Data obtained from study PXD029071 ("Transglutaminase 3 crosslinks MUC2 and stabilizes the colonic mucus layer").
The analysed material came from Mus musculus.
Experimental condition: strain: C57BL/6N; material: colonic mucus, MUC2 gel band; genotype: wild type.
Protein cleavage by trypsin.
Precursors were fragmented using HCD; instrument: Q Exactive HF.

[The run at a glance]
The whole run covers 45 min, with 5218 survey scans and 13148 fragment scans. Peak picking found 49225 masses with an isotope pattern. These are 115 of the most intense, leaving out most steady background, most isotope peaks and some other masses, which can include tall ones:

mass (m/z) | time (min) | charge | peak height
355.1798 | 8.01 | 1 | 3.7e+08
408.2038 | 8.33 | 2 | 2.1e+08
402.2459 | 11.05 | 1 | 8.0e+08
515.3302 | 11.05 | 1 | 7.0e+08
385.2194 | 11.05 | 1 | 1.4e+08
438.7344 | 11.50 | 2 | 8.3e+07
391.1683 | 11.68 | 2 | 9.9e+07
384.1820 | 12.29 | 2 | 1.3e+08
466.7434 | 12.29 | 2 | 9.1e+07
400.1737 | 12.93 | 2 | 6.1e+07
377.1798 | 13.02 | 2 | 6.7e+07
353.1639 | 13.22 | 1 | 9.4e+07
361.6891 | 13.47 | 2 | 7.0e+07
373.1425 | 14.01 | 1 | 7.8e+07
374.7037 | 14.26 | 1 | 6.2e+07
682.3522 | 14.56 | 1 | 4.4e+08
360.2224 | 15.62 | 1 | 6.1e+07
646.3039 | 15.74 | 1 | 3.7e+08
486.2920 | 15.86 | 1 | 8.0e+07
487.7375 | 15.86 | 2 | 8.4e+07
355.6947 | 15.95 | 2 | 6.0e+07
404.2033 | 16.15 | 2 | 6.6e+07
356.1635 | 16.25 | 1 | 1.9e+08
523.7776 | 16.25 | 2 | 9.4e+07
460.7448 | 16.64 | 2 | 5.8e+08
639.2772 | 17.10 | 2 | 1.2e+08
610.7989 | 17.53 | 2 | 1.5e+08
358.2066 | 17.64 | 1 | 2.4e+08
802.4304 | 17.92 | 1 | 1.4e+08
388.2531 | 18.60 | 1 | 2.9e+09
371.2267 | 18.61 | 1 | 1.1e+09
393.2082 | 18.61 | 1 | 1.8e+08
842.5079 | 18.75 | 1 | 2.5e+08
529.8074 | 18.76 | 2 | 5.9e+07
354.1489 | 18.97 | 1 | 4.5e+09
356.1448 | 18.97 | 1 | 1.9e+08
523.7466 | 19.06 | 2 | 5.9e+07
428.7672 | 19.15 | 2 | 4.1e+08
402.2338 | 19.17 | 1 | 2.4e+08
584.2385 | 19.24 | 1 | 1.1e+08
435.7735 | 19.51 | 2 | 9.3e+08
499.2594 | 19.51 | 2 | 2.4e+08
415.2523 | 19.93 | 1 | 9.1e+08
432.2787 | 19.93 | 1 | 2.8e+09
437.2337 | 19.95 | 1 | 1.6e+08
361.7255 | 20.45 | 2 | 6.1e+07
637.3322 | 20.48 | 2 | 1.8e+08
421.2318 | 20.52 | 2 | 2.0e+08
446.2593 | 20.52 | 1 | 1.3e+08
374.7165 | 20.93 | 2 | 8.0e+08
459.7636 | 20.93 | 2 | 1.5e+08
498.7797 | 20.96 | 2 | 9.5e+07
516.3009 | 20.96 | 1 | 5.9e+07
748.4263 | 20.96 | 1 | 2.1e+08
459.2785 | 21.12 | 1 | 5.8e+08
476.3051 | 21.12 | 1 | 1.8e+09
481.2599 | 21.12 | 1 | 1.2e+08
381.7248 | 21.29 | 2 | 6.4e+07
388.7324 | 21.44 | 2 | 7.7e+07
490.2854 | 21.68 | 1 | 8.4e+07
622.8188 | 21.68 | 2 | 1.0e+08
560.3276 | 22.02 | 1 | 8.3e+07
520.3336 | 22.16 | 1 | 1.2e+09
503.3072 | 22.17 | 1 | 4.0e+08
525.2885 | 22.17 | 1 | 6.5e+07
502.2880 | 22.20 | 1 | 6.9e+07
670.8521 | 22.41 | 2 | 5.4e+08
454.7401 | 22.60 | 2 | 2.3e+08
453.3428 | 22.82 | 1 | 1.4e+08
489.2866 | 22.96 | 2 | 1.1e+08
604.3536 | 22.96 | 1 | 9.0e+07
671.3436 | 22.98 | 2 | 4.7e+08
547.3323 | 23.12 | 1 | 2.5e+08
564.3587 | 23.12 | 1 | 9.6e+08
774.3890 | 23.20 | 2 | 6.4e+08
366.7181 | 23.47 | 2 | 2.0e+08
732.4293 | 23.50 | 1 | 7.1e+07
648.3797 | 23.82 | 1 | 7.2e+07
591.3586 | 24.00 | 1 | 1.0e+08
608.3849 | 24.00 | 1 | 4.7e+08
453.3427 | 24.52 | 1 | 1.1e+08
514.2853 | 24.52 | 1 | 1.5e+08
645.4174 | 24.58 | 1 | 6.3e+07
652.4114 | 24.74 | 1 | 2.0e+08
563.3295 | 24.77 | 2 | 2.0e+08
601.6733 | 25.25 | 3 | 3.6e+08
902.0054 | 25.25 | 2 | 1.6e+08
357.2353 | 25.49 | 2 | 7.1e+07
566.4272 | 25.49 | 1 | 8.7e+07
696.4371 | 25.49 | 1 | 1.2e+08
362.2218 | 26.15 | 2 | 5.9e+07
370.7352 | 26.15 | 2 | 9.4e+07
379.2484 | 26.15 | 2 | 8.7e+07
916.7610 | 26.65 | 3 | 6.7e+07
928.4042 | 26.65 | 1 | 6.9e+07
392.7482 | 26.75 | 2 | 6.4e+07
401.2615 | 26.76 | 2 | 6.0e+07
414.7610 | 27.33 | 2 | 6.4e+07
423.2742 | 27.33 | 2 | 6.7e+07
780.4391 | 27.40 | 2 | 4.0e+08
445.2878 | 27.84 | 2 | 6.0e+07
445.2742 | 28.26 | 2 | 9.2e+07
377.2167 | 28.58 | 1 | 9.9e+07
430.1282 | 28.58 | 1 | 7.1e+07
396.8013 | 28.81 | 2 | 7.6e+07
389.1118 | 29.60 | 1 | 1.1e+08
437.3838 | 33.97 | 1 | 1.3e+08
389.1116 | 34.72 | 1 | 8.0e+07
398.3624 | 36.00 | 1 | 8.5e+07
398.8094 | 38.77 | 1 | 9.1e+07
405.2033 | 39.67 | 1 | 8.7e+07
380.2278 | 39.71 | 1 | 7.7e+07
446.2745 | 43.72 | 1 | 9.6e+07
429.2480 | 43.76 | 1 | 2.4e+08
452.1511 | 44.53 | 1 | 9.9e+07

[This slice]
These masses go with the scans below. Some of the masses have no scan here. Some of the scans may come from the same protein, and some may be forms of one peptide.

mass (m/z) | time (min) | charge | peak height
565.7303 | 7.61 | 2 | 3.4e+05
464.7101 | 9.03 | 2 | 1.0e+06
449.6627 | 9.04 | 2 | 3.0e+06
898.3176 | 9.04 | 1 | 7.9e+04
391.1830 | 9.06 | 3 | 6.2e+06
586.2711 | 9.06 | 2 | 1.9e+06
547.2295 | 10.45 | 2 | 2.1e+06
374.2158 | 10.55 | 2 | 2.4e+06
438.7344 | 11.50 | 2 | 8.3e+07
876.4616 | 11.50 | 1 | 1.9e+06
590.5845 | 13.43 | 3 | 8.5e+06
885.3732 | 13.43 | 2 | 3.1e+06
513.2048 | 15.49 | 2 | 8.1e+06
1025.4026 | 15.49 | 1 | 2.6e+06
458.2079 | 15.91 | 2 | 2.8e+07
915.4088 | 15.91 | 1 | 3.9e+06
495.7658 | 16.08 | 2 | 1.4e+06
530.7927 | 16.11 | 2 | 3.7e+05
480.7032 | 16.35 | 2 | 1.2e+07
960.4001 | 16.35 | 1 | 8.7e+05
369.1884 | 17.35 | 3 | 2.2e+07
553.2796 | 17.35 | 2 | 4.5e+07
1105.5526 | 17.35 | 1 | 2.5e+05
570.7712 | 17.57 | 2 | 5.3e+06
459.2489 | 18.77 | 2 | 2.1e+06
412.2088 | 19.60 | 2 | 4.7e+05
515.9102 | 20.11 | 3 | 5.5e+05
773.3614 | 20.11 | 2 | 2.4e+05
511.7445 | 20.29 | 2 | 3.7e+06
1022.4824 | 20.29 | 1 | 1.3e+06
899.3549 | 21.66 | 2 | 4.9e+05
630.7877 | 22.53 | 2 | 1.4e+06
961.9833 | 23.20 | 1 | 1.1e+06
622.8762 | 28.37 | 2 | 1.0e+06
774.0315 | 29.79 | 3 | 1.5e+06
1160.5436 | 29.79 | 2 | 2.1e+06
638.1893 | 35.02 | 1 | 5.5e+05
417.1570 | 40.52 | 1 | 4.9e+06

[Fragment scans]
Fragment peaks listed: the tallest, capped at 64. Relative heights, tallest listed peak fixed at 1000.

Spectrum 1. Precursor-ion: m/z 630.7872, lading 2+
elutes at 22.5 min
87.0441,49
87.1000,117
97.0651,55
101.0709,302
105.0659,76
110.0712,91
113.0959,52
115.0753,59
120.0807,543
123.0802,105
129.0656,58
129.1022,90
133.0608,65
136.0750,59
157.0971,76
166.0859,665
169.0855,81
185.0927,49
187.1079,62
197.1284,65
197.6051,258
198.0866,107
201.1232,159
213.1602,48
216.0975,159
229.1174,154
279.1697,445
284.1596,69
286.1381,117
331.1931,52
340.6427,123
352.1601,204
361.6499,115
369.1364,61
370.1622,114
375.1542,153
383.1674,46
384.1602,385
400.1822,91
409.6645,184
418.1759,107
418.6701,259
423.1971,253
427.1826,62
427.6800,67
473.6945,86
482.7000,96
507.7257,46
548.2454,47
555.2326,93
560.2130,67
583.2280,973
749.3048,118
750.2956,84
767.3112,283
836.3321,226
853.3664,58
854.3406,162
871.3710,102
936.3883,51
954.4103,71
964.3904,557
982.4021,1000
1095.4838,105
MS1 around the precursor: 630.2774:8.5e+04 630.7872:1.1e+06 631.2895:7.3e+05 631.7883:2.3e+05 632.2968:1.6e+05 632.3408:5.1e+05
Assigned peaks:
- 101.07: imm Q
- 110.07: imm H
- 120.08: imm F
- 157.10: internal-PS-CO
- 166.09: y1
- 185.09: internal-PS
- 187.11: a2
- 198.09: internal-SQ-H2O
- 216.10: internal-SQ
- 279.17: y2
- 340.64: b6^2+
- 352.16: b3
- 375.15: b7-H2O^2+
- 384.16: b7^2+
- 400.18: internal-PSSQ
- 418.67: b8-H2O^2+
- 423.20: b4
- 427.68: b8^2+
- 482.70: b9-H2O^2+
- 548.25: b10^2+
- 555.23: a5
- 583.23: b5
- 749.30: b7-H2O
- 767.31: b7
- 836.33: b8-H2O
- 854.34: b8
- 954.41: a9
- 964.39: b9-H2O
- 982.40: b9
- 1095.48: b10
Likeliest peptide: DVHAC(+57.02)PSSQIF
Match probability: 0.99
From: Mucin-2 (Muc2, Q80Z19)

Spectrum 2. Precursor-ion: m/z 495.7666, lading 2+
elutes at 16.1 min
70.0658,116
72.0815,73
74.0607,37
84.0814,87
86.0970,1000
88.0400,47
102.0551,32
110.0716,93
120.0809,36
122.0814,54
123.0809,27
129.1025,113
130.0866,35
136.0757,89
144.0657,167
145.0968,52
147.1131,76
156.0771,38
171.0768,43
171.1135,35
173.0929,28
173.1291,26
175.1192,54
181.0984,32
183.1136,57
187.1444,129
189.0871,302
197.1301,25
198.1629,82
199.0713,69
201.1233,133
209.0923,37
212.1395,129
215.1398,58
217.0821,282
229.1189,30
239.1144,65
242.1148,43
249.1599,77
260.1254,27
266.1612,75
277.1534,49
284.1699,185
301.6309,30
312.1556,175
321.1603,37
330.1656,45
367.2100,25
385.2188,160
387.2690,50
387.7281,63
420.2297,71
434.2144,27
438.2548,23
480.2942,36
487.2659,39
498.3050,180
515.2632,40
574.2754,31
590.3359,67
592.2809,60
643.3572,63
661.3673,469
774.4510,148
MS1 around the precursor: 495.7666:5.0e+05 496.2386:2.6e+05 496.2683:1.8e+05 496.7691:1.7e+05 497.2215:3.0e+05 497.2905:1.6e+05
Assigned peaks:
- 74.06: imm T
- 84.08: imm K-NH3
- 86.10: imm L/I
- 88.04: a1
- 110.07: imm H
- 129.10: y1-H2O
- 130.09: y1-NH3
- 136.08: imm Y
- 147.11: y1
- 187.14: internal-TI-CO
- 189.09: a2
- 197.13: internal-TI-H2O
- 199.07: b2-H2O
- 215.14: internal-TI
- 217.08: b2
- 239.11: internal-TH
- 249.16: internal-IY-CO
- 266.16: y2-H2O
- 277.15: internal-IY
- 284.17: y2
- 312.16: b3-H2O
- 330.17: b3
- 367.21: y3-H2O
- 385.22: y3
- 387.73: y6^2+
- 438.25: y7^2+
- 480.29: y4-H2O
- 498.31: y4
- 515.26: internal-YLTH
- 643.36: y5-H2O
- 661.37: y5
- 774.45: y6
Likeliest peptide: DTIYLTHK
Match probability: 0.99
From: Mucin-2 (Muc2, Q80Z19)

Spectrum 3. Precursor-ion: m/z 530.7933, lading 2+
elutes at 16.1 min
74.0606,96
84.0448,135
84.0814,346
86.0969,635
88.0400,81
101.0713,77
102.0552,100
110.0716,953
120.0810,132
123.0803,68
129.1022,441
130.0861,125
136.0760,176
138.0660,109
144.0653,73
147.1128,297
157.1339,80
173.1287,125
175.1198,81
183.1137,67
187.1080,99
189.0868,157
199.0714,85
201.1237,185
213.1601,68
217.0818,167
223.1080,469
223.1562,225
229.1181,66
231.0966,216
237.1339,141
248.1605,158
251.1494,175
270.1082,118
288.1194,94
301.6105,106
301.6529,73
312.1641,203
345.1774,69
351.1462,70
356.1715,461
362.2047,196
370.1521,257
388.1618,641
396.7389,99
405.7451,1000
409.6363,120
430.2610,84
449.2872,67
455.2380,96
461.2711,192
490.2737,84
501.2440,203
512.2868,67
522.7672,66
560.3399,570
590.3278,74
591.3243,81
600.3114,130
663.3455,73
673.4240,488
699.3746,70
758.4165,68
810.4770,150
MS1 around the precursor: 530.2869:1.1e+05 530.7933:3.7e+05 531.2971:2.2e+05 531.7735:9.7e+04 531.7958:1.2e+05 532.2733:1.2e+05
Assigned peaks:
- 74.06: imm T
- 84.08: imm K-NH3
- 86.10: imm L/I
- 110.07: imm H
- 129.10: y1-H2O
- 130.09: y1-NH3
- 136.08: imm Y
- 147.11: y1
- 213.16: internal-IV
- 223.11: a2
- 223.16: internal-HI-CO
- 248.16: y2
- 251.15: internal-HI
- 345.18: y3-NH3
- 362.20: y3
- 370.15: b3-H2O
- 388.16: b3
- 396.74: y7-H2O^2+
- 405.75: y7^2+
- 449.29: internal-HIVV
- 461.27: y4
- 501.24: b4
- 560.34: y5
- 600.31: b5
- 673.42: y6
- 810.48: y7
Likeliest peptide: SYHIVVNTK
Match probability: 0.99
From: Mucin-2 (Muc2, Q80Z19)

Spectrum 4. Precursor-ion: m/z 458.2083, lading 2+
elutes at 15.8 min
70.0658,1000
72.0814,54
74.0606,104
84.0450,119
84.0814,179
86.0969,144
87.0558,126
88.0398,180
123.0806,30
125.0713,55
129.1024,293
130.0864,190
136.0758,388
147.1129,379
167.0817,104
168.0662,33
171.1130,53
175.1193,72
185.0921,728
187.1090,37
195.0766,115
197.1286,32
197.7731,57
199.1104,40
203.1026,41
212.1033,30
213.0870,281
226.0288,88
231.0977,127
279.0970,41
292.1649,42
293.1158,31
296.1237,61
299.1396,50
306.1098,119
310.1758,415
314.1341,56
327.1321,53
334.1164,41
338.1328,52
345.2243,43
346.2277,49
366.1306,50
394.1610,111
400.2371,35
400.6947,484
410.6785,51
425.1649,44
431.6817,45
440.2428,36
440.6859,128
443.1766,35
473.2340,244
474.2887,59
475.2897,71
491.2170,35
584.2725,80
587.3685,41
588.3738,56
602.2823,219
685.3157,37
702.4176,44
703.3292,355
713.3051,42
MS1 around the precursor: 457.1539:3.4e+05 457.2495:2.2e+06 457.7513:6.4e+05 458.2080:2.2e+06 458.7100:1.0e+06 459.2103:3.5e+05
Assigned peaks:
- 70.07: imm P
- 74.06: imm T
- 84.05: imm E-H2O
- 84.08: imm K-NH3
- 88.04: a1
- 129.10: y1-H2O
- 130.09: y1-NH3
- 136.08: imm Y
- 147.11: y1
- 185.09: a2
- 195.08: b2-H2O
- 203.10: internal-TE-CO
- 213.09: b2
- 231.10: internal-TE
- 292.16: y2-H2O
- 296.12: b3-H2O
- 299.14: internal-YY-CO
- 310.18: y2
- 314.13: b3
- 327.13: internal-YY
- 394.16: internal-TEY
- 400.69: y6^2+
- 425.16: b4-H2O
- 443.18: b4
- 473.23: y3
- 491.22: internal-PTEY
- 584.27: y4-H2O
- 602.28: y4
- 685.32: y5-H2O
- 703.33: y5
Likeliest peptide: DPTEYYK
Match probability: 0.99
From: Mucin-2 (Muc2, Q80Z19)

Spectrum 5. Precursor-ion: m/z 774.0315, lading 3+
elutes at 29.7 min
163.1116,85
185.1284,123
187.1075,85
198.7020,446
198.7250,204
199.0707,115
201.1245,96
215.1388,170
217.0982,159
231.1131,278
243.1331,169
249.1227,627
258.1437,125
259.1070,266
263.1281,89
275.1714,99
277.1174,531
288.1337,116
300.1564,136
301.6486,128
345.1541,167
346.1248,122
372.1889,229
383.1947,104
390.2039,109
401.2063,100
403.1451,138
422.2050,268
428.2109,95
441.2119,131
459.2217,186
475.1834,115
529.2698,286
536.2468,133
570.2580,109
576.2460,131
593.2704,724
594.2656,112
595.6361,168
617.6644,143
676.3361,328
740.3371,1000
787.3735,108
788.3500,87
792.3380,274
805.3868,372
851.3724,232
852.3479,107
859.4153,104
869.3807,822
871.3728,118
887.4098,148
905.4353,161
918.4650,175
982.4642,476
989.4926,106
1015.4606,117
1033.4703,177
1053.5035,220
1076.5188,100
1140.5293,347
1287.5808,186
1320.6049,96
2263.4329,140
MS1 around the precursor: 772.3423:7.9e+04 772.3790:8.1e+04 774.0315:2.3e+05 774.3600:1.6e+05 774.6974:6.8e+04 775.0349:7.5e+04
Assigned peaks:
- 185.13: internal-AI
- 201.12: internal-LS
- 215.14: internal-IE-CO
- 243.13: internal-IE
- 249.12: a2
- 258.14: y2-NH3
- 259.11: b2-H2O
- 275.17: y2
- 277.12: b2
- 300.16: internal-EGI
- 346.12: internal-SEE
- 372.19: b3-H2O
- 390.20: b3
- 403.15: internal-SEEG
- 422.21: y3
- 428.21: internal-EGIQ
- 459.22: b4-H2O
- 529.27: y5-CH4SO
- 536.25: y4
- 576.25: y5-NH3
- 593.27: y5
- 676.34: y6-CH4SO
- 740.34: y6
- 792.34: b7
- 805.39: y7-CH4SO
- 851.37: y7-H2O
- 852.35: y7-NH3
- 869.38: y7
- 887.41: b8-H2O
- 918.47: y8-CH4SO
- 982.46: y8
- 1015.46: b9-H2O
- 1033.47: b9
- 1053.50: y9
- 1140.53: y10
- 1320.60: b12-H2O
Likeliest peptide: EFLSEEGIQFSAIEFGNM(+15.99)QK
Match probability: 0.99
From: Mucin-2 (Muc2, Q80Z19)

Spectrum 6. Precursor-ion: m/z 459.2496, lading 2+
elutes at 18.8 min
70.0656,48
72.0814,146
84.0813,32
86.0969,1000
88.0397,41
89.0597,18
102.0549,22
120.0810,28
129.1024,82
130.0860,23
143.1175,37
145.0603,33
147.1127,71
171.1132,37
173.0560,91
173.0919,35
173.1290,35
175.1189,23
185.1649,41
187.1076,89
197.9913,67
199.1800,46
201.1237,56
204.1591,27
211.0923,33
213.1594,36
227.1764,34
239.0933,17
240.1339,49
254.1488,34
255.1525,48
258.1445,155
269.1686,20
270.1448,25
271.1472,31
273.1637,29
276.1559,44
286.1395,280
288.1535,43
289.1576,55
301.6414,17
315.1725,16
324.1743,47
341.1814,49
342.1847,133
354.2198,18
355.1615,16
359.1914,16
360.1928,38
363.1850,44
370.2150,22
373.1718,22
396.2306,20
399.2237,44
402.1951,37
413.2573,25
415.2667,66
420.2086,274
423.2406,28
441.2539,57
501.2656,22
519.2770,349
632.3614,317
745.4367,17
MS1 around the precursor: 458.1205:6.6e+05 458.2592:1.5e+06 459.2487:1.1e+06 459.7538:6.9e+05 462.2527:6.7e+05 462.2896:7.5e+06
Assigned peaks:
- 72.08: imm V
- 84.08: imm K-NH3
- 86.10: imm L/I
- 88.04: a1
- 102.05: imm E
- 129.10: y1-H2O
- 130.09: y1-NH3
- 143.12: internal-GL-CO
- 145.06: a2
- 147.11: y1
- 171.11: internal-GL
- 173.06: b2
- 185.16: internal-LV-CO
- 199.18: internal-LL-CO
- 213.16: internal-LV
- 227.18: internal-LL
- 258.14: a3
- 276.16: y2
- 286.14: b3
- 363.19: y3
- 373.17: internal-VGSE
- 399.22: b4
- 402.20: y4-H2O
- 420.21: y4
- 501.27: y5-H2O
- 519.28: y5
- 632.36: y6
Likeliest peptide: DGLLVGSEK
Match probability: 0.99
From: Keratin, type I cytoskeletal 14 (KRT14, P02533, Homo sapiens) (or a close relative), a common contaminant

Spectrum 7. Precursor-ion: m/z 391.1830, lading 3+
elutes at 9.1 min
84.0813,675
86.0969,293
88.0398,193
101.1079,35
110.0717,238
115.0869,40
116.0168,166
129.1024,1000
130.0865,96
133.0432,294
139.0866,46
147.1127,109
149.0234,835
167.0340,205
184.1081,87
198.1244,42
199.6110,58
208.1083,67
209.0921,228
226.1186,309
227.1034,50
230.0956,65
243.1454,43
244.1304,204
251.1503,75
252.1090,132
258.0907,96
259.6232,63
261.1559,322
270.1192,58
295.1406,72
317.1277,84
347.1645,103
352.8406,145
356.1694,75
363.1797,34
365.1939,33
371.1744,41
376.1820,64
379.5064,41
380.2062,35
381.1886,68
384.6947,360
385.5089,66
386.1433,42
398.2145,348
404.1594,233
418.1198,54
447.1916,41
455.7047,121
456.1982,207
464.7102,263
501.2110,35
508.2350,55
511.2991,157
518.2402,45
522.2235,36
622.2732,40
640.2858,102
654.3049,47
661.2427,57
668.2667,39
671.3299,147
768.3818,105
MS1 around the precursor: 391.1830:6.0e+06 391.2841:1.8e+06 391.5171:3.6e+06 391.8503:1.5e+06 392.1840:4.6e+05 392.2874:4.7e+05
Assigned peaks:
- 84.08: imm K-NH3
- 86.10: imm L/I
- 88.04: a1
- 101.11: imm K
- 110.07: imm H
- 129.10: y1-H2O
- 130.09: y1-NH3
- 133.04: imm C(cam)
- 147.11: y1
- 199.61: y3^2+
- 226.12: b2-H2O
- 227.10: b2-NH3
- 230.10: internal-C(+57.02)P-CO
- 243.15: y2-H2O
- 244.13: b2
- 251.15: internal-IH
- 252.11: internal-HN
- 258.09: internal-C(+57.02)P
- 261.16: y2
- 352.84: y8^3+
- 365.19: internal-IHN
- 371.17: internal-PC(+57.02)I
- 376.18: y6-NH3^2+
- 380.21: y3-H2O
- 381.19: y3-NH3
- 384.69: y6^2+
- 385.51: prec-NH3^3+
- 398.21: y3
- 404.16: b3
- 418.12: internal-C(+57.02)PC(+57.02)
- 447.19: b7-H2O^2+
- 456.20: b7^2+
- 464.71: y7^2+
- 501.21: b4
- 508.24: internal-PC(+57.02)IH
- 511.30: y4
- 622.27: internal-PC(+57.02)IHN
- 654.30: y5-NH3
- 661.24: b5
- 671.33: y5
- 768.38: y6
Likeliest peptide: DKC(+57.02)PC(+57.02)IHNK
Match probability: 0.99
From: Mucin-2 (Muc2, Q80Z19)

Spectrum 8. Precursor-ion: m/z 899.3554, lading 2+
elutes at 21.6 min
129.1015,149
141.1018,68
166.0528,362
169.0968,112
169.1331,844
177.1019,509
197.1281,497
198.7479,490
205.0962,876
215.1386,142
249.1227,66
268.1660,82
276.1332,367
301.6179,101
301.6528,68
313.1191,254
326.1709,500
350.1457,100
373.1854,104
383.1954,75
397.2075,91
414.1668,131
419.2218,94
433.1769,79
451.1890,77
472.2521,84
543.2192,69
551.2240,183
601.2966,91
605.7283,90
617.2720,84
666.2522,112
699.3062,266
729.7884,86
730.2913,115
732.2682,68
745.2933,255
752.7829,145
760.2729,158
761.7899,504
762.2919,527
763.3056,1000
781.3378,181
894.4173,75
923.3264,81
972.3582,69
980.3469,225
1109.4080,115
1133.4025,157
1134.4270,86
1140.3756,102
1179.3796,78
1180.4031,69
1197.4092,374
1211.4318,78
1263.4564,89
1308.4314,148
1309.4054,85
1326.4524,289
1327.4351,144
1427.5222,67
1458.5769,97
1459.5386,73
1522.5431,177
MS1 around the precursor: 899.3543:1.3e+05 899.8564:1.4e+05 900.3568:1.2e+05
Assigned peaks:
- 141.10: internal-AP-CO
- 166.05: y1
- 169.10: internal-AP
- 169.13: internal-PV-CO
- 177.10: a2
- 197.13: internal-PV
- 205.10: b2
- 249.12: y2-CH4SO
- 268.17: internal-APV
- 276.13: b3
- 313.12: y2
- 326.17: internal-PVE
- 350.15: internal-PDH
- 373.19: b4
- 397.21: internal-APVE
- 414.17: y3
- 451.19: internal-PDHT
- 472.25: b5
- 543.22: internal-PVEGC(+57.02)
- 551.22: y4
- 601.30: b6
- 666.25: y5
- 699.31: y6-CH4SO
- 729.79: y13-CH4SO^2+
- 730.29: y13-CH4SO^2+ iso1
- 745.29: y6-H2O
- 752.78: y13-H2O^2+
- 761.79: y13^2+
- 762.29: y13^2+ iso1
- 763.31: y6
- 923.33: y7
- 980.35: y8
- 1133.40: y10-CH4SO
- 1140.38: y9
- 1179.38: y10-H2O
- 1197.41: y10
- 1308.43: y11-H2O
- 1326.45: y11
- 1458.58: y13-CH4SO
Likeliest peptide: GFAPVEGC(+57.02)GC(+57.02)PDHTFM(+15.99)
Match probability: 0.99
From: Mucin-2 (Muc2, Q80Z19)

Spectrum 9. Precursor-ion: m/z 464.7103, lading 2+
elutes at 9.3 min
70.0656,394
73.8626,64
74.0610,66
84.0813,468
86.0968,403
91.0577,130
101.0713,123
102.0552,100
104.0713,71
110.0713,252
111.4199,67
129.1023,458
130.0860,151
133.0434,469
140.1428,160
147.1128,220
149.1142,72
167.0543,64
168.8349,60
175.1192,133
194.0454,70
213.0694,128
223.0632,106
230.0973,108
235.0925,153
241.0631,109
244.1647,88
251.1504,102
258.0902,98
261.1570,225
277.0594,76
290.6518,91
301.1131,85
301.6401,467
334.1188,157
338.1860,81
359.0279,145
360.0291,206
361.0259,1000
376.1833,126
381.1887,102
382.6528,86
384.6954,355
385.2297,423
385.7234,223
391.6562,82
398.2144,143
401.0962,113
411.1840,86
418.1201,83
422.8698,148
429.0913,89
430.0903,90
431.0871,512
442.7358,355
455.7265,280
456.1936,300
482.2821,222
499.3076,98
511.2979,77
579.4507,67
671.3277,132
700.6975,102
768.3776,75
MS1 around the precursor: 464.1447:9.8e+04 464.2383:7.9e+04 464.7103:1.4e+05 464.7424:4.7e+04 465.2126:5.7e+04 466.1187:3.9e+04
Compared with scan 7, this peptide measures about 243.12 Da lighter. Recurring here: that scan's y1, y2, y3, y4, y5, y6 and y6^2+. Shifted by that mass: that scan's b4 to 258.09 (b2 here), b5 to 418.12 (b3 here).
Assigned peaks:
- 70.07: imm P
- 84.08: imm K-NH3
- 86.10: imm L/I
- 110.07: imm H
- 129.10: y1-H2O
- 130.09: y1-NH3
- 133.04: a1
- 147.11: y1
- 230.10: a2
- 258.09: b2
- 261.16: y2
- 376.18: y6-NH3^2+
- 381.19: y3-NH3
- 382.65: b6-H2O^2+
- 384.70: y6^2+
- 391.66: b6^2+
- 398.21: y3
- 418.12: b3
- 456.19: prec-NH3^2+
- 511.30: y4
- 671.33: y5
- 768.38: y6
Likeliest peptide: C(+57.02)PC(+57.02)IHNK
Match probability: 0.99
From: Mucin-2 (Muc2, Q80Z19)

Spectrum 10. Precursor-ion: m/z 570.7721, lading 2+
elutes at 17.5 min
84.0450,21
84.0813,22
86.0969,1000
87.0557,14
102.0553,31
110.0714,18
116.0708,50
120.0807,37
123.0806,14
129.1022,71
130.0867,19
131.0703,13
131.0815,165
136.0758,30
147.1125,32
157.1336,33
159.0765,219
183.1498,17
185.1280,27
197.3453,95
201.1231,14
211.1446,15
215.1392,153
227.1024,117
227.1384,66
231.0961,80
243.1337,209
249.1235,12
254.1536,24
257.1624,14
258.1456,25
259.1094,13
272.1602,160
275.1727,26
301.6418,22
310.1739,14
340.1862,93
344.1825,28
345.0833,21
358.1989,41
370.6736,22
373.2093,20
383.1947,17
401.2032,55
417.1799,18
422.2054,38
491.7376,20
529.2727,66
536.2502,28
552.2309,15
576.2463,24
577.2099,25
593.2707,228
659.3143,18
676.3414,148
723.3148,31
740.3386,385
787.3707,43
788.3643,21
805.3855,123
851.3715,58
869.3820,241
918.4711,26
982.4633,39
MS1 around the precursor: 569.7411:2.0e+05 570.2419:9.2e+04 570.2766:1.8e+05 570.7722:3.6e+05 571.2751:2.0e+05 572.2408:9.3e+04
Against scan 5, the neutral mass is about 1179.54 Da lighter. Recurring here: that scan's y2, y3, y4, y5, y6, y7 and y8.
Assigned peaks:
- 84.05: imm E-H2O
- 84.08: imm K-NH3
- 86.10: imm L/I
- 87.06: imm N
- 102.06: imm E
- 120.08: imm F
- 129.10: y1-H2O
- 130.09: y1-NH3
- 131.08: a2
- 147.11: y1
- 157.13: internal-AI-CO
- 159.08: b2
- 185.13: internal-AI
- 215.14: internal-IE-CO
- 243.13: internal-IE
- 257.16: y2-H2O
- 258.15: y2-NH3
- 272.16: b3
- 275.17: y2
- 370.67: y6^2+
- 373.21: a4
- 383.19: b4-H2O
- 401.20: b4
- 422.21: y3
- 491.74: y8^2+
- 529.27: y5-CH4SO
- 536.25: y4
- 576.25: y5-NH3
- 593.27: y5
- 676.34: y6-CH4SO
- 723.31: y6-NH3
- 740.34: y6
- 805.39: y7-CH4SO
- 851.37: y7-H2O
- 869.38: y7
- 918.47: y8-CH4SO
- 982.46: y8
Likeliest peptide: SAIEFGNM(+15.99)QK
Match probability: 0.99
From: Mucin-2 (Muc2, Q80Z19)

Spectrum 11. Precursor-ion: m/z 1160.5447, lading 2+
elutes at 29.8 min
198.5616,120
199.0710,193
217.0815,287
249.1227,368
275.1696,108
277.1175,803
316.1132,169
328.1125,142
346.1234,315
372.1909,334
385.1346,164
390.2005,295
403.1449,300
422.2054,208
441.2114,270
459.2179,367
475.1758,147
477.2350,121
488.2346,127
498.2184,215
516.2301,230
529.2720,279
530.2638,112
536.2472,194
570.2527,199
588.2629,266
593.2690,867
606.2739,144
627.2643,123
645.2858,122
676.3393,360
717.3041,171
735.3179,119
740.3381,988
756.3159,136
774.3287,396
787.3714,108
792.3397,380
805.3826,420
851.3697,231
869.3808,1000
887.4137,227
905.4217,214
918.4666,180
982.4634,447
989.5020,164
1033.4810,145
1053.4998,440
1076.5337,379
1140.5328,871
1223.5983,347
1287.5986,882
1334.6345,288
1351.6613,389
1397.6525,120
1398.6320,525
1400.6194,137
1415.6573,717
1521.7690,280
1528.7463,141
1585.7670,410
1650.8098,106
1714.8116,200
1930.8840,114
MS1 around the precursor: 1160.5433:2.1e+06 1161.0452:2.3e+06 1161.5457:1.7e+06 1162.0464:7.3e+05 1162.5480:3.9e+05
The same neutral mass as scan 5, in a different charge state and at about the same time. Shared peaks include that scan's y3, y4, y5, y6, y7, y8, y9 and y10.
Assigned peaks:
- 199.07: internal-SE-H2O
- 217.08: internal-SE
- 249.12: a2
- 275.17: y2
- 277.12: b2
- 316.11: internal-EEG
- 328.11: internal-SEE-H2O
- 346.12: internal-SEE
- 372.19: b3-H2O
- 390.20: b3
- 403.14: internal-SEEG
- 422.21: y3
- 459.22: b4-H2O
- 477.24: b4
- 529.27: y5-CH4SO
- 536.25: y4
- 588.26: b5-H2O
- 593.27: y5
- 606.27: b5
- 676.34: y6-CH4SO
- 717.30: b6-H2O
- 735.32: b6
- 740.34: y6
- 774.33: b7-H2O
- 792.34: b7
- 805.38: y7-CH4SO
- 851.37: y7-H2O
- 869.38: y7
- 887.41: b8-H2O
- 905.42: b8
- 918.47: y8-CH4SO
- 982.46: y8
- 989.50: y9-CH4SO
- 1033.48: b9
- 1053.50: y9
- 1076.53: y10-CH4SO
- 1140.53: y10
- 1223.60: y11-CH4SO
- 1287.60: y11
- 1351.66: y12-CH4SO
- 1397.65: y12-H2O
- 1398.63: y12-NH3
- 1415.66: y12
- 1521.77: y14-CH4SO
- 1528.75: y13
- 1585.77: y14
- 1650.81: y15-CH4SO
- 1714.81: y15
- 1930.88: y17
Likeliest peptide: EFLSEEGIQFSAIEFGNM(+15.99)QK
Match probability: 0.99
From: Mucin-2 (Muc2, Q80Z19)

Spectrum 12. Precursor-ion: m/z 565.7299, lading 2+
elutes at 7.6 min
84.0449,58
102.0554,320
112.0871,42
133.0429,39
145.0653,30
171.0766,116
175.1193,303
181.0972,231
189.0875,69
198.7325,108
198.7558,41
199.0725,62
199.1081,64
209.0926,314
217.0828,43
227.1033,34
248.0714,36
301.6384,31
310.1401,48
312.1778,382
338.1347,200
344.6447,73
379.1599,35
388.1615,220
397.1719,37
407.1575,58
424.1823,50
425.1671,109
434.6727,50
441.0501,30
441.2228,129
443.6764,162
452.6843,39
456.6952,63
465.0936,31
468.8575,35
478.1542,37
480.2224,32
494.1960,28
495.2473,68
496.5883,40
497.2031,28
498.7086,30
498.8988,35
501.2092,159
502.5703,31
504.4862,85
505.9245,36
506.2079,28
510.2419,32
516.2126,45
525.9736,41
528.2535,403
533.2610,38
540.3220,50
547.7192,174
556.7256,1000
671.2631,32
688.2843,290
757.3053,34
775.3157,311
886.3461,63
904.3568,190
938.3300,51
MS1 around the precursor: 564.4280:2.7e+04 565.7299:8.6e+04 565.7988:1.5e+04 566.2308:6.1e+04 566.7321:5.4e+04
Assigned peaks:
- 84.04: imm E-H2O
- 102.06: a1
- 112.09: imm R-NH3
- 133.04: imm C(cam)
- 175.12: y1
- 189.09: internal-ES-CO
- 199.07: internal-ES-H2O
- 199.11: a2
- 209.09: b2-H2O
- 217.08: internal-ES
- 227.10: b2
- 248.07: internal-SC(+57.02)
- 312.18: y2
- 338.13: b3-H2O
- 344.64: y5^2+
- 379.16: y6-H2O^2+
- 388.16: y6^2+
- 425.17: b4-H2O
- 441.22: y3
- 443.68: y7-H2O^2+
- 452.68: y7^2+
- 501.21: y8^2+
- 510.24: y4-H2O
- 528.25: y4
- 556.73: prec-H2O^2+
- 671.26: y5-NH3
- 688.28: y5
- 757.31: y6-H2O
- 775.32: y6
- 886.35: y7-H2O
- 904.36: y7
- 938.33: b8-H2O
Likeliest peptide: EPESC(+57.02)SEHR
Match probability: 0.99
From: Mucin-2 (Muc2, Q80Z19)

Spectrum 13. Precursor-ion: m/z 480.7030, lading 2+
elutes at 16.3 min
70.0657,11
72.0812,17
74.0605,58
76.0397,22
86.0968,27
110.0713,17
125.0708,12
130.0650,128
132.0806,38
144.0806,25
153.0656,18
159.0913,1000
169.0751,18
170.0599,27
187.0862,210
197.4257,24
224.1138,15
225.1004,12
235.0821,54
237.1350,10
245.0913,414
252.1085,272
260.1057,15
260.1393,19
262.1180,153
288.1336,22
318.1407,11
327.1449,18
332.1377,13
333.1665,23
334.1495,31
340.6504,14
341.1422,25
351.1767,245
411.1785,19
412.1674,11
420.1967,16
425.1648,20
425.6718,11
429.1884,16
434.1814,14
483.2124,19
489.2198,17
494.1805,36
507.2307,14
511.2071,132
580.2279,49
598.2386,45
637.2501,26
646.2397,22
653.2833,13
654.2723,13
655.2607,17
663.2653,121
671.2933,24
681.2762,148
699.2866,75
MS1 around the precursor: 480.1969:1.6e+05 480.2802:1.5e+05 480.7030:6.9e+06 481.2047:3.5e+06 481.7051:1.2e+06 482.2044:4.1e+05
Assigned peaks:
- 72.08: imm V
- 74.06: imm T
- 76.04: y1
- 110.07: imm H
- 159.09: imm W
- 224.11: a2
- 235.08: b2-NH3
- 237.14: internal-HV
- 252.11: b2
- 260.11: internal-VC(+57.02)
- 260.14: internal-TW-CO
- 262.12: y2
- 288.13: internal-TW
- 333.17: b3-H2O
- 334.15: b3-NH3
- 341.14: b6-H2O^2+
- 351.18: b3
- 434.18: b7-H2O^2+
- 483.21: a4
- 494.18: b4-NH3
- 511.21: b4
- 580.23: b5-H2O
- 598.24: b5
- 671.29: a6
- 681.28: b6-H2O
- 699.29: b6
Likeliest peptide: NHVC(+57.02)STWG
Match probability: 0.99
From: Mucin-2 (Muc2, Q80Z19)

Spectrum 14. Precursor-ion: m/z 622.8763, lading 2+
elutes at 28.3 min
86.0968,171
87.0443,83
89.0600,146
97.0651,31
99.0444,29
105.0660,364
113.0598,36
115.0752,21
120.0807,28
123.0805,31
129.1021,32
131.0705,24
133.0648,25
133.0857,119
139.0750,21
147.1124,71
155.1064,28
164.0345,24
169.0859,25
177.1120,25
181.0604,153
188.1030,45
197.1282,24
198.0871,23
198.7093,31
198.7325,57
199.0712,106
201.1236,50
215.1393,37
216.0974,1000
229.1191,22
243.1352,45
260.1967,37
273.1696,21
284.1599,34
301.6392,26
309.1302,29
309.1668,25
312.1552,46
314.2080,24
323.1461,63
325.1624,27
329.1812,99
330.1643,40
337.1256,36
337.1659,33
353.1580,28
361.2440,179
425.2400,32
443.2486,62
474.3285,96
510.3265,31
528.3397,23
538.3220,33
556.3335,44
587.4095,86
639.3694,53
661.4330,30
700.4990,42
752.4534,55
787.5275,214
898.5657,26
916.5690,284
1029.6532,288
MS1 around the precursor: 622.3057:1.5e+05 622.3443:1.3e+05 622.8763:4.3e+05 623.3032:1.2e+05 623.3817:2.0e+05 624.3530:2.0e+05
Assigned peaks:
- 86.10: imm L/I
- 129.10: y1-H2O
- 147.11: y1
- 188.10: a2
- 197.13: internal-IT-H2O
- 198.09: b2-H2O
- 199.07: b2-NH3
- 201.12: internal-SI
- 215.14: internal-IT
- 216.10: b2
- 243.14: internal-IE
- 260.20: y2
- 312.16: b3-NH3
- 314.21: internal-SIL
- 329.18: b3
- 330.16: internal-IES
- 361.24: y3
- 443.25: internal-IESI
- 474.33: y4
- 587.41: y5
- 700.50: y6
- 787.53: y7
- 898.57: y8-H2O
- 916.57: y8
- 1029.65: y9
Likeliest peptide: SQIESILITIK
Match probability: 0.99
From: Mucin-2 (Muc2, Q80Z19)

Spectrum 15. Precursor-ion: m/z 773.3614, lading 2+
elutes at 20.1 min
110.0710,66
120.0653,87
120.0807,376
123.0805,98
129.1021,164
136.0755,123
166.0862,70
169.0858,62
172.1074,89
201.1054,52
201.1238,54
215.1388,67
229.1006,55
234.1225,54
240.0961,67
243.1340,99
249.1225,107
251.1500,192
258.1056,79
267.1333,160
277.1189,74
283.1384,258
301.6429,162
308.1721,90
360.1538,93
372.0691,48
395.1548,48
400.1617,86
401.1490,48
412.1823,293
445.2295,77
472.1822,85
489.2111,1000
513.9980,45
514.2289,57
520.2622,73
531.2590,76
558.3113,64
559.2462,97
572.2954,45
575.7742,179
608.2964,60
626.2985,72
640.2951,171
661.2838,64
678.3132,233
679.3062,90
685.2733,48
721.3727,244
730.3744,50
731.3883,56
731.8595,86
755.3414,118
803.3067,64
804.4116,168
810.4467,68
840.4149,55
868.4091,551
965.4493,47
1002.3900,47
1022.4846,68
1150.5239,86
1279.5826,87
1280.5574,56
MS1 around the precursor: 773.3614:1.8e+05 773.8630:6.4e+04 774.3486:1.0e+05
Assigned peaks:
- 110.07: imm H
- 120.07: y1
- 120.08: imm F
- 136.08: imm Y
- 249.12: y2-H2O
- 251.15: b2
- 267.13: y2
- 283.14: internal-PGQ
- 308.17: b3
- 412.18: internal-PGQE
- 445.23: b4
- 558.31: b5
- 559.25: internal-PGQEF
- 575.77: b10^2+
- 640.30: b11^2+
- 661.28: y6-NH3
- 678.31: y6
- 721.37: b6
- 804.41: b7-CH4SO
- 840.41: a7
- 868.41: b7
- 965.45: b8
- 1022.48: b9
- 1279.58: b11
Likeliest peptide: LHGHLYM(+15.99)PGQEFT
Match probability: 0.99
From: Mucin-2 (Muc2, Q80Z19)

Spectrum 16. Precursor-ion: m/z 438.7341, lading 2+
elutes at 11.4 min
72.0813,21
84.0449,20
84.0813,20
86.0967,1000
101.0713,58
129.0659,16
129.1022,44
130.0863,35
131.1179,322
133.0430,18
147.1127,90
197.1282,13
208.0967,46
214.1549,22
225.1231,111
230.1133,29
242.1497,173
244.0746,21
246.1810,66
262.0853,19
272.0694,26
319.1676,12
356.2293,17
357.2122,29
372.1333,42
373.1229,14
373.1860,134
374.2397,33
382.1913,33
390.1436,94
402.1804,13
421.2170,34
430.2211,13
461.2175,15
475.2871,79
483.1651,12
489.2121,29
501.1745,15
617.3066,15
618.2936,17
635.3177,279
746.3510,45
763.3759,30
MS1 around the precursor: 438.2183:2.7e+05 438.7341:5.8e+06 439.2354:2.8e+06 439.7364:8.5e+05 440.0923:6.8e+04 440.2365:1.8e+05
Assigned peaks:
- 72.08: imm V
- 84.04: imm Q-NH3
- 84.08: imm K-NH3
- 86.10: imm L/I
- 101.07: imm Q
- 129.10: y1-H2O
- 130.09: y1-NH3
- 133.04: imm C(cam)
- 147.11: y1
- 214.15: a2
- 225.12: b2-NH3
- 230.11: internal-TQ
- 242.15: b2
- 244.07: internal-C(+57.02)T-H2O
- 246.18: y2
- 262.09: internal-C(+57.02)T
- 356.23: y3-H2O
- 357.21: y3-NH3
- 372.13: internal-QC(+57.02)T-H2O
- 373.19: y6-H2O^2+
- 374.24: y3
- 382.19: y6^2+
- 390.14: internal-QC(+57.02)T
- 402.18: b3
- 430.22: prec-NH3^2+
- 475.29: y4
- 489.21: internal-C(+57.02)TQV
- 617.31: y5-H2O
- 618.29: y5-NH3
- 635.32: y5
- 746.35: y6-NH3
- 763.38: y6
Likeliest peptide: LQC(+57.02)TQVK
Match probability: 0.99
From: Mucin-2 (Muc2, Q80Z19)

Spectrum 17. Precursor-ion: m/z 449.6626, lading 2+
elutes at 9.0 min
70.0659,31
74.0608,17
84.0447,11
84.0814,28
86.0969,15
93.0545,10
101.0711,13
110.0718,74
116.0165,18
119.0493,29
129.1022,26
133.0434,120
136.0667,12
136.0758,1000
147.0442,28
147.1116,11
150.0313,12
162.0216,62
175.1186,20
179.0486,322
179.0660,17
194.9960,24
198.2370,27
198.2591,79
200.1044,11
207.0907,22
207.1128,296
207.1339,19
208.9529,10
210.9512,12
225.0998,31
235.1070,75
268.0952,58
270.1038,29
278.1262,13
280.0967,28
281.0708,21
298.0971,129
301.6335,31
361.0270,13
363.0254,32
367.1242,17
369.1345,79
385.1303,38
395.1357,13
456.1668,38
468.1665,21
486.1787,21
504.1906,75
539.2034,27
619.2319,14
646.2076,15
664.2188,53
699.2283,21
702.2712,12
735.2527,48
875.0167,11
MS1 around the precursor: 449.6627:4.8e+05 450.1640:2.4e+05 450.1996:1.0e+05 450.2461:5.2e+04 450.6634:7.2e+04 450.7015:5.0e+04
Assigned peaks:
- 74.06: imm T
- 110.07: imm H
- 133.04: imm C(cam)
- 136.08: imm Y
- 179.05: y1
- 207.11: a2
- 225.10: internal-HS
- 235.11: b2
- 270.10: internal-C(+57.02)H-CO
- 280.10: y2
- 298.10: internal-C(+57.02)H
- 367.12: y3
- 369.13: internal-AC(+57.02)H
- 385.13: internal-C(+57.02)HS
- 395.14: b3
- 456.17: internal-AC(+57.02)HS
- 486.18: y4-H2O
- 504.19: y4
- 619.23: b5
- 646.21: y5-H2O
- 664.22: y5
- 702.27: b6-H2O
- 735.25: y6
Likeliest peptide: YAC(+57.02)HSTC(+57.02)
Match probability: 0.99
From: Mucin-2 (Muc2, Q80Z19)

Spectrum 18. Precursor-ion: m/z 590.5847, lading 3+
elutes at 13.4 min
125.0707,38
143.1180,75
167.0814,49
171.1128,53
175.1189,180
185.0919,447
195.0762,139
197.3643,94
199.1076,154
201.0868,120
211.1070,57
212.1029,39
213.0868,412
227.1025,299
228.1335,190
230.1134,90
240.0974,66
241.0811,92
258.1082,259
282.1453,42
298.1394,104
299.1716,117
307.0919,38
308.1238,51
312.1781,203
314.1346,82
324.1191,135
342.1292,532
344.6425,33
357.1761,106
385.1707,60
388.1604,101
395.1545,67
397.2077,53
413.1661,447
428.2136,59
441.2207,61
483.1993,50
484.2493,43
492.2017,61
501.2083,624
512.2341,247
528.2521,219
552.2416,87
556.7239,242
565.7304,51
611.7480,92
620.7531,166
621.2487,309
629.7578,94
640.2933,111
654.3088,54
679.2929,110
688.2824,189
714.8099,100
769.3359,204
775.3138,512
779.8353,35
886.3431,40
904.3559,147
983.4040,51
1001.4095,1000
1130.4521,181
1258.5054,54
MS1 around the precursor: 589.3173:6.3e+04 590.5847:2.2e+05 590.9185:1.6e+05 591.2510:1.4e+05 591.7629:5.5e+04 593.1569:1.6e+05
Compared with scan 12, this peptide measures about 639.29 Da heavier. Recurring here: that scan's y3, y4, y5, y5^2+, y6, y6^2+, y7 and y8^2+.
Assigned peaks:
- 143.12: internal-AV-CO
- 171.11: internal-AV
- 175.12: y1
- 185.09: a2
- 195.08: b2-H2O
- 199.11: internal-PE-CO
- 201.09: internal-EA
- 213.09: b2
- 227.10: internal-PE
- 228.13: internal-VQ
- 230.11: internal-QE-CO
- 240.10: internal-QE-H2O
- 258.11: internal-QE
- 298.14: internal-PEA
- 299.17: internal-AVQ
- 312.18: y2
- 314.13: a3
- 324.12: b3-H2O
- 342.13: b3
- 344.64: y5^2+
- 357.18: internal-VQE
- 385.17: a4
- 388.16: y6^2+
- 395.15: b4-H2O
- 397.21: internal-PEAV
- 413.17: b4
- 428.21: internal-EAVQ
- 441.22: y3
- 492.20: y8-H2O^2+
- 501.21: y8^2+
- 512.23: b5
- 528.25: y4
- 552.24: y14^3+
- 556.72: y9-H2O^2+
- 565.73: y9^2+
- 620.75: y10-H2O^2+
- 621.25: y10-NH3^2+
- 629.76: y10^2+
- 640.29: b6
- 654.31: internal-PEAVQE
- 679.29: y11^2+
- 688.28: y5
- 714.81: y12^2+
- 769.34: b7
- 775.31: y6
- 886.34: y7-H2O
- 904.36: y7
- 983.40: y8-H2O
- 1001.41: y8
- 1130.45: y9
- 1258.51: y10
Likeliest peptide: DPEAVQEPESC(+57.02)SEHR
Match probability: 0.98
From: Mucin-2 (Muc2, Q80Z19)

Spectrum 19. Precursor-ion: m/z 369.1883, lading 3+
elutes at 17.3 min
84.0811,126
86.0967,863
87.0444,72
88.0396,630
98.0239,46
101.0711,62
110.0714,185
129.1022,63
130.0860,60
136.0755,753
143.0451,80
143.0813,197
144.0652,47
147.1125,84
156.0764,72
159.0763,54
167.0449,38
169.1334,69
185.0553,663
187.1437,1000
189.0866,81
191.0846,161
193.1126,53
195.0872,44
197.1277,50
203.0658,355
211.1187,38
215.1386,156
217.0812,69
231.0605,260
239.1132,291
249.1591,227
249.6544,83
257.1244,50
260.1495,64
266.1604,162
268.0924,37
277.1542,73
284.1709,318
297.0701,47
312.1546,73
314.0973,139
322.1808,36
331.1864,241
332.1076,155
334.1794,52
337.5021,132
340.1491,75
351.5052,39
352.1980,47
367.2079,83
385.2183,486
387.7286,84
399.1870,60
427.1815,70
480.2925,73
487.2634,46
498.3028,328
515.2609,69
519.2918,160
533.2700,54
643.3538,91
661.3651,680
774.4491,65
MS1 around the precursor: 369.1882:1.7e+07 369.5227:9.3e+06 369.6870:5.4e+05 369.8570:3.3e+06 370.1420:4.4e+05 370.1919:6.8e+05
Relative to scan 2, the neutral mass is about 115.02 Da heavier. Shared peaks include that scan's y1, y2, y3, y4, y5, y6 and y6^2+. Shifted by that mass: that scan's b2 to 332.11 (b3 here).
Assigned peaks:
- 84.08: imm K-NH3
- 86.10: imm L/I
- 88.04: a1
- 110.07: imm H
- 129.10: y1-H2O
- 130.09: y1-NH3
- 136.08: imm Y
- 147.11: y1
- 187.14: internal-TI-CO
- 189.09: internal-DT-CO
- 193.11: y3^2+
- 197.13: internal-TI-H2O
- 203.07: a2
- 211.12: internal-TH-CO
- 215.14: internal-TI
- 217.08: internal-DT
- 231.06: b2
- 239.11: internal-TH
- 249.16: internal-IY-CO
- 249.65: y4^2+
- 266.16: y2-H2O
- 277.15: internal-IY
- 284.17: y2
- 314.10: b3-H2O
- 322.18: y5-H2O^2+
- 331.19: y5^2+
- 332.11: b3
- 352.20: internal-LTH
- 367.21: y3-H2O
- 385.22: y3
- 387.73: y6^2+
- 427.18: b4-H2O
- 480.29: y4-H2O
- 498.30: y4
- 515.26: internal-YLTH
- 643.35: y5-H2O
- 661.37: y5
- 774.45: y6
Likeliest peptide: DDTIYLTHK
Match probability: 0.99
From: Mucin-2 (Muc2, Q80Z19)

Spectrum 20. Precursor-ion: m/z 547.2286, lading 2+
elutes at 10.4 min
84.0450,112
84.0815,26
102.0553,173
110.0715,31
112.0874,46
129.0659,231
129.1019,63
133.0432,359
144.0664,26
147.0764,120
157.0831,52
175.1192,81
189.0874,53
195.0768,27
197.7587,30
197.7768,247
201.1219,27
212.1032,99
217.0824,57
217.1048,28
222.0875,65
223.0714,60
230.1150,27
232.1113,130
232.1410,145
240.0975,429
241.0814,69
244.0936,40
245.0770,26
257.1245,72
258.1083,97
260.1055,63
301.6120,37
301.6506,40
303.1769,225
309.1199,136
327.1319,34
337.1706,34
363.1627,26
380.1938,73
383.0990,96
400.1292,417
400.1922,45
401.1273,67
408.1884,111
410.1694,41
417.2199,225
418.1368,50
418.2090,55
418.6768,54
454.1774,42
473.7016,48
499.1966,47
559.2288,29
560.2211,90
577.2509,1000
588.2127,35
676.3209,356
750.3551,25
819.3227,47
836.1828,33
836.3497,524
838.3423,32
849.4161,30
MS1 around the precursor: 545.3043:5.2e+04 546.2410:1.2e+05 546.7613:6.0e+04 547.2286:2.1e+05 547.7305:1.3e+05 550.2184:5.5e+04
Assigned peaks:
- 84.05: imm E-H2O
- 102.06: a1
- 112.09: imm R-NH3
- 129.07: internal-AG
- 133.04: imm C(cam)
- 175.12: y1
- 230.12: a2
- 232.11: internal-C(+57.02)V-CO
- 232.14: y2
- 240.10: b2-H2O
- 241.08: b2-NH3
- 258.11: b2
- 260.11: internal-C(+57.02)V
- 303.18: y3
- 400.13: b3-H2O
- 400.19: y4-NH3
- 410.17: y7-NH3^2+
- 417.22: y4
- 418.14: b3
- 418.68: y7^2+
- 499.20: b4-H2O
- 560.22: y5-NH3
- 577.25: y5
- 676.32: y6
- 819.32: y7-NH3
- 836.35: y7
Likeliest peptide: EQC(+57.02)VC(+57.02)NAGR
Match probability: 0.99
From: Mucin-2 (Muc2, Q80Z19)

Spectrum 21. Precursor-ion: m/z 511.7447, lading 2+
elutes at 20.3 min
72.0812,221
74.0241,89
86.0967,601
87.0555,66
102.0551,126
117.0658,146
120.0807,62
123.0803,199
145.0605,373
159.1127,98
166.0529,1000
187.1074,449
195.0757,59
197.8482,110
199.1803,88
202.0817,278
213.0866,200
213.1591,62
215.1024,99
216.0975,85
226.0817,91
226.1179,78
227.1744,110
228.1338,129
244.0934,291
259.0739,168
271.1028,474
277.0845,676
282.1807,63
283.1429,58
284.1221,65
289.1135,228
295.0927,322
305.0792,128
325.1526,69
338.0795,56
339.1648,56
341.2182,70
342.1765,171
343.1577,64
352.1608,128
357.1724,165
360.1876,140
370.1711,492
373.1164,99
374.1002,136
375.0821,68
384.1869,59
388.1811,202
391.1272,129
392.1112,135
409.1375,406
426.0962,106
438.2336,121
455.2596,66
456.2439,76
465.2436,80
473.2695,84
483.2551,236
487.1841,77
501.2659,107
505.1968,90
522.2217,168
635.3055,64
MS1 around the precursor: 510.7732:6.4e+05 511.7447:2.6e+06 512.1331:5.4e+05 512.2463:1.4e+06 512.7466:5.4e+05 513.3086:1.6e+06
Assigned peaks:
- 72.08: imm V
- 86.10: imm L/I
- 87.06: imm N
- 102.06: imm E
- 117.07: a2
- 145.06: b2
- 159.11: internal-SV-CO
- 166.05: y1
- 187.11: internal-SV
- 199.18: internal-LL-CO
- 202.08: b3
- 213.16: internal-VL
- 216.10: internal-NE-CO
- 226.08: internal-NE-H2O
- 227.17: internal-LL
- 228.13: internal-LN
- 244.09: internal-NE
- 271.10: b4-H2O
- 277.08: y2-H2O
- 289.11: b4
- 295.09: y2
- 341.22: internal-LLN
- 360.19: a5
- 370.17: b5-H2O
- 388.18: b5
- 391.13: y3-H2O
- 392.11: y3-NH3
- 409.14: y3
- 473.27: a6
- 483.26: b6-H2O
- 501.27: b6
- 505.20: y4-NH3
- 522.22: y4
- 635.31: y5
Likeliest peptide: SGGSVLLNEM(+15.99)
Match probability: 0.99
From: Mucin-2 (Muc2, Q80Z19)

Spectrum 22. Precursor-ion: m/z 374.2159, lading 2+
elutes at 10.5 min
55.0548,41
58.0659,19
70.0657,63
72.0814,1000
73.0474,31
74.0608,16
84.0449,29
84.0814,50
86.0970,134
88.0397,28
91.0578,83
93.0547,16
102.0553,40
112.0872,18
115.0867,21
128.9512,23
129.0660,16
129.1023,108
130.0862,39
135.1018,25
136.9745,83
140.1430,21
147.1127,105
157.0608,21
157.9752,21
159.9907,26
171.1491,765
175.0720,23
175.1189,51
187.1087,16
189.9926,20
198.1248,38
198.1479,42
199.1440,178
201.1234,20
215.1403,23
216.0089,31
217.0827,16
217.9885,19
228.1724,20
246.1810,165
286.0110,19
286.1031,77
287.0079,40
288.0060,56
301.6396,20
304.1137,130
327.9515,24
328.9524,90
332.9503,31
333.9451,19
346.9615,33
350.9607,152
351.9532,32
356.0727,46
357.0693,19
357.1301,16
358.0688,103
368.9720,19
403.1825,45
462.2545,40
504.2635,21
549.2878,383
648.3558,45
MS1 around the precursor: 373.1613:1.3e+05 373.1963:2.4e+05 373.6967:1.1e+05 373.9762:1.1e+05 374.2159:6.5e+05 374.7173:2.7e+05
Assigned peaks:
- 72.08: imm V
- 84.04: imm E-H2O
- 84.08: imm K-NH3
- 102.06: imm E
- 129.10: y1-H2O
- 130.09: y1-NH3
- 147.11: y1
- 157.06: internal-SS-H2O
- 171.15: a2
- 175.07: internal-SS
- 187.11: internal-VS
- 199.14: b2
- 217.08: internal-SE
- 228.17: y2-H2O
- 246.18: y2
- 286.10: internal-SSE-H2O
- 304.11: internal-SSE
- 403.18: internal-VSSE
- 462.25: y4
- 549.29: y5
- 648.36: y6
Likeliest peptide: VVSSEVK
Match probability: 0.95
From: Keratin, type I cytoskeletal 20 (Krt20, Q9D312) (or a close relative)

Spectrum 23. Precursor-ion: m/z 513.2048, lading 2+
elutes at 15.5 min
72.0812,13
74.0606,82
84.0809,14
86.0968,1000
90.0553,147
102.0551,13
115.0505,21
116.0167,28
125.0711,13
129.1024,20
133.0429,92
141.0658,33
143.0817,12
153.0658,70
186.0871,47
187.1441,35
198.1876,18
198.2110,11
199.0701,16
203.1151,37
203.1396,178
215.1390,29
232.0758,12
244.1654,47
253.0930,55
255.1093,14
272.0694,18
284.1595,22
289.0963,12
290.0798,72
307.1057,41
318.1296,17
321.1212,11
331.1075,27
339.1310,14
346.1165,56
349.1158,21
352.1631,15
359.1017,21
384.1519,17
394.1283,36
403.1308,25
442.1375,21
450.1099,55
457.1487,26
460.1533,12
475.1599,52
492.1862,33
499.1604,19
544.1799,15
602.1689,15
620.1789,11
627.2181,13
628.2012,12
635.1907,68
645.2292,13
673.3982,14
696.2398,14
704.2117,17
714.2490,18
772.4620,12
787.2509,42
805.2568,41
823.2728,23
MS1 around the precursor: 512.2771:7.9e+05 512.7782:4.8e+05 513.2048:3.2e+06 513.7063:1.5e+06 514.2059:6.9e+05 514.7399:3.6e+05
Assigned peaks:
- 74.06: imm T
- 86.10: imm L/I
- 90.06: y1
- 102.06: imm E
- 115.05: b2
- 133.04: imm C(cam)
- 186.09: b3
- 187.14: internal-TL-CO
- 203.14: y2
- 215.14: internal-TL
- 232.08: internal-AC(+57.02)
- 272.07: internal-C(+57.02)E-H2O
- 289.10: internal-GAC(+57.02)
- 290.08: internal-C(+57.02)E
- 331.11: internal-C(+57.02)ST-H2O
- 346.12: b4
- 349.12: internal-C(+57.02)ST
- 450.11: internal-C(+57.02)EC(+57.02)
- 457.15: b5-H2O
- 475.16: b5
- 635.19: b6
- 704.21: b7-H2O
- 805.26: b8-H2O
- 823.27: b8
Likeliest peptide: GGAC(+57.02)EC(+57.02)STLA
Match probability: 0.99
From: Mucin-2 (Muc2, Q80Z19)

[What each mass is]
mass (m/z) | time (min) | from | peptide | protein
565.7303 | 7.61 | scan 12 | EPESC(+57.02)SEHR | Muc2
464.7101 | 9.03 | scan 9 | C(+57.02)PC(+57.02)IHNK | Muc2
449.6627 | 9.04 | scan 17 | YAC(+57.02)HSTC(+57.02) | Muc2
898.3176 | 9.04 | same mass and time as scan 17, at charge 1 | YAC(+57.02)HSTC(+57.02) | Muc2
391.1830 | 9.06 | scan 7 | DKC(+57.02)PC(+57.02)IHNK | Muc2
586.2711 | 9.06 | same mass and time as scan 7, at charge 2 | DKC(+57.02)PC(+57.02)IHNK | Muc2
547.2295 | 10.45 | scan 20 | EQC(+57.02)VC(+57.02)NAGR | Muc2
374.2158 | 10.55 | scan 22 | VVSSEVK | Krt20 (or a close relative)
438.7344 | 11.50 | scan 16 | LQC(+57.02)TQVK | Muc2
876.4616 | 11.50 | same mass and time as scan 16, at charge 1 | LQC(+57.02)TQVK | Muc2
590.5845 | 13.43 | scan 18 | DPEAVQEPESC(+57.02)SEHR | Muc2
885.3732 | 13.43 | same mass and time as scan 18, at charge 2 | DPEAVQEPESC(+57.02)SEHR | Muc2
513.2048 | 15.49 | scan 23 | GGAC(+57.02)EC(+57.02)STLA | Muc2
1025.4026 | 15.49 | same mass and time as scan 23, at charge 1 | GGAC(+57.02)EC(+57.02)STLA | Muc2
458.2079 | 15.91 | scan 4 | DPTEYYK | Muc2
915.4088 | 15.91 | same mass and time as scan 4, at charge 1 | DPTEYYK | Muc2
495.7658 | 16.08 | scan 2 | DTIYLTHK | Muc2
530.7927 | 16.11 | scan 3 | SYHIVVNTK | Muc2
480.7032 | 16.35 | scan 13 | NHVC(+57.02)STWG | Muc2
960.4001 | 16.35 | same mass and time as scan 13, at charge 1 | NHVC(+57.02)STWG | Muc2
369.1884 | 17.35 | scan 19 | DDTIYLTHK | Muc2
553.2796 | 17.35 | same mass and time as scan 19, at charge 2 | DDTIYLTHK | Muc2
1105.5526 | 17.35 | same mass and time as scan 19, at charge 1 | DDTIYLTHK | Muc2
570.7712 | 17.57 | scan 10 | SAIEFGNM(+15.99)QK | Muc2
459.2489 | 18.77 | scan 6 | DGLLVGSEK | KRT14 of Homo sapiens (or a close relative), a contaminant
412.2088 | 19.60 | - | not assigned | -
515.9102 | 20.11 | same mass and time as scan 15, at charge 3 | LHGHLYM(+15.99)PGQEFT | Muc2
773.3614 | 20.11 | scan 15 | LHGHLYM(+15.99)PGQEFT | Muc2
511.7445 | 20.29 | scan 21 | SGGSVLLNEM(+15.99) | Muc2
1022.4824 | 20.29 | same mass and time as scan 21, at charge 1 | SGGSVLLNEM(+15.99) | Muc2
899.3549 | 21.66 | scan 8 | GFAPVEGC(+57.02)GC(+57.02)PDHTFM(+15.99) | Muc2
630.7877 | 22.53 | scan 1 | DVHAC(+57.02)PSSQIF | Muc2
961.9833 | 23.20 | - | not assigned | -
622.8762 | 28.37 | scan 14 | SQIESILITIK | Muc2
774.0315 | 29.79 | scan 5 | EFLSEEGIQFSAIEFGNM(+15.99)QK | Muc2
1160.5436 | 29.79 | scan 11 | EFLSEEGIQFSAIEFGNM(+15.99)QK | Muc2
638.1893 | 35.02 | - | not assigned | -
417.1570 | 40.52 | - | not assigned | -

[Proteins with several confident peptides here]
- Scans 1, 2, 3, 4, 5, 7, 8, 9, 10, 11, 12, 13, 14, 15, 16, 17, 18, 19, 20, 21 and 23: 20 peptides of Mucin-2 (Muc2, Q80Z19). These scans cover residues 31-38, 86-105, 177-196, 206-220, 258-267, 353-365, 369-377, 460-469, 487-495, 604-610, 655-665, 689-704, 745-751, 816-824 and 853-859 of its 4576 residues.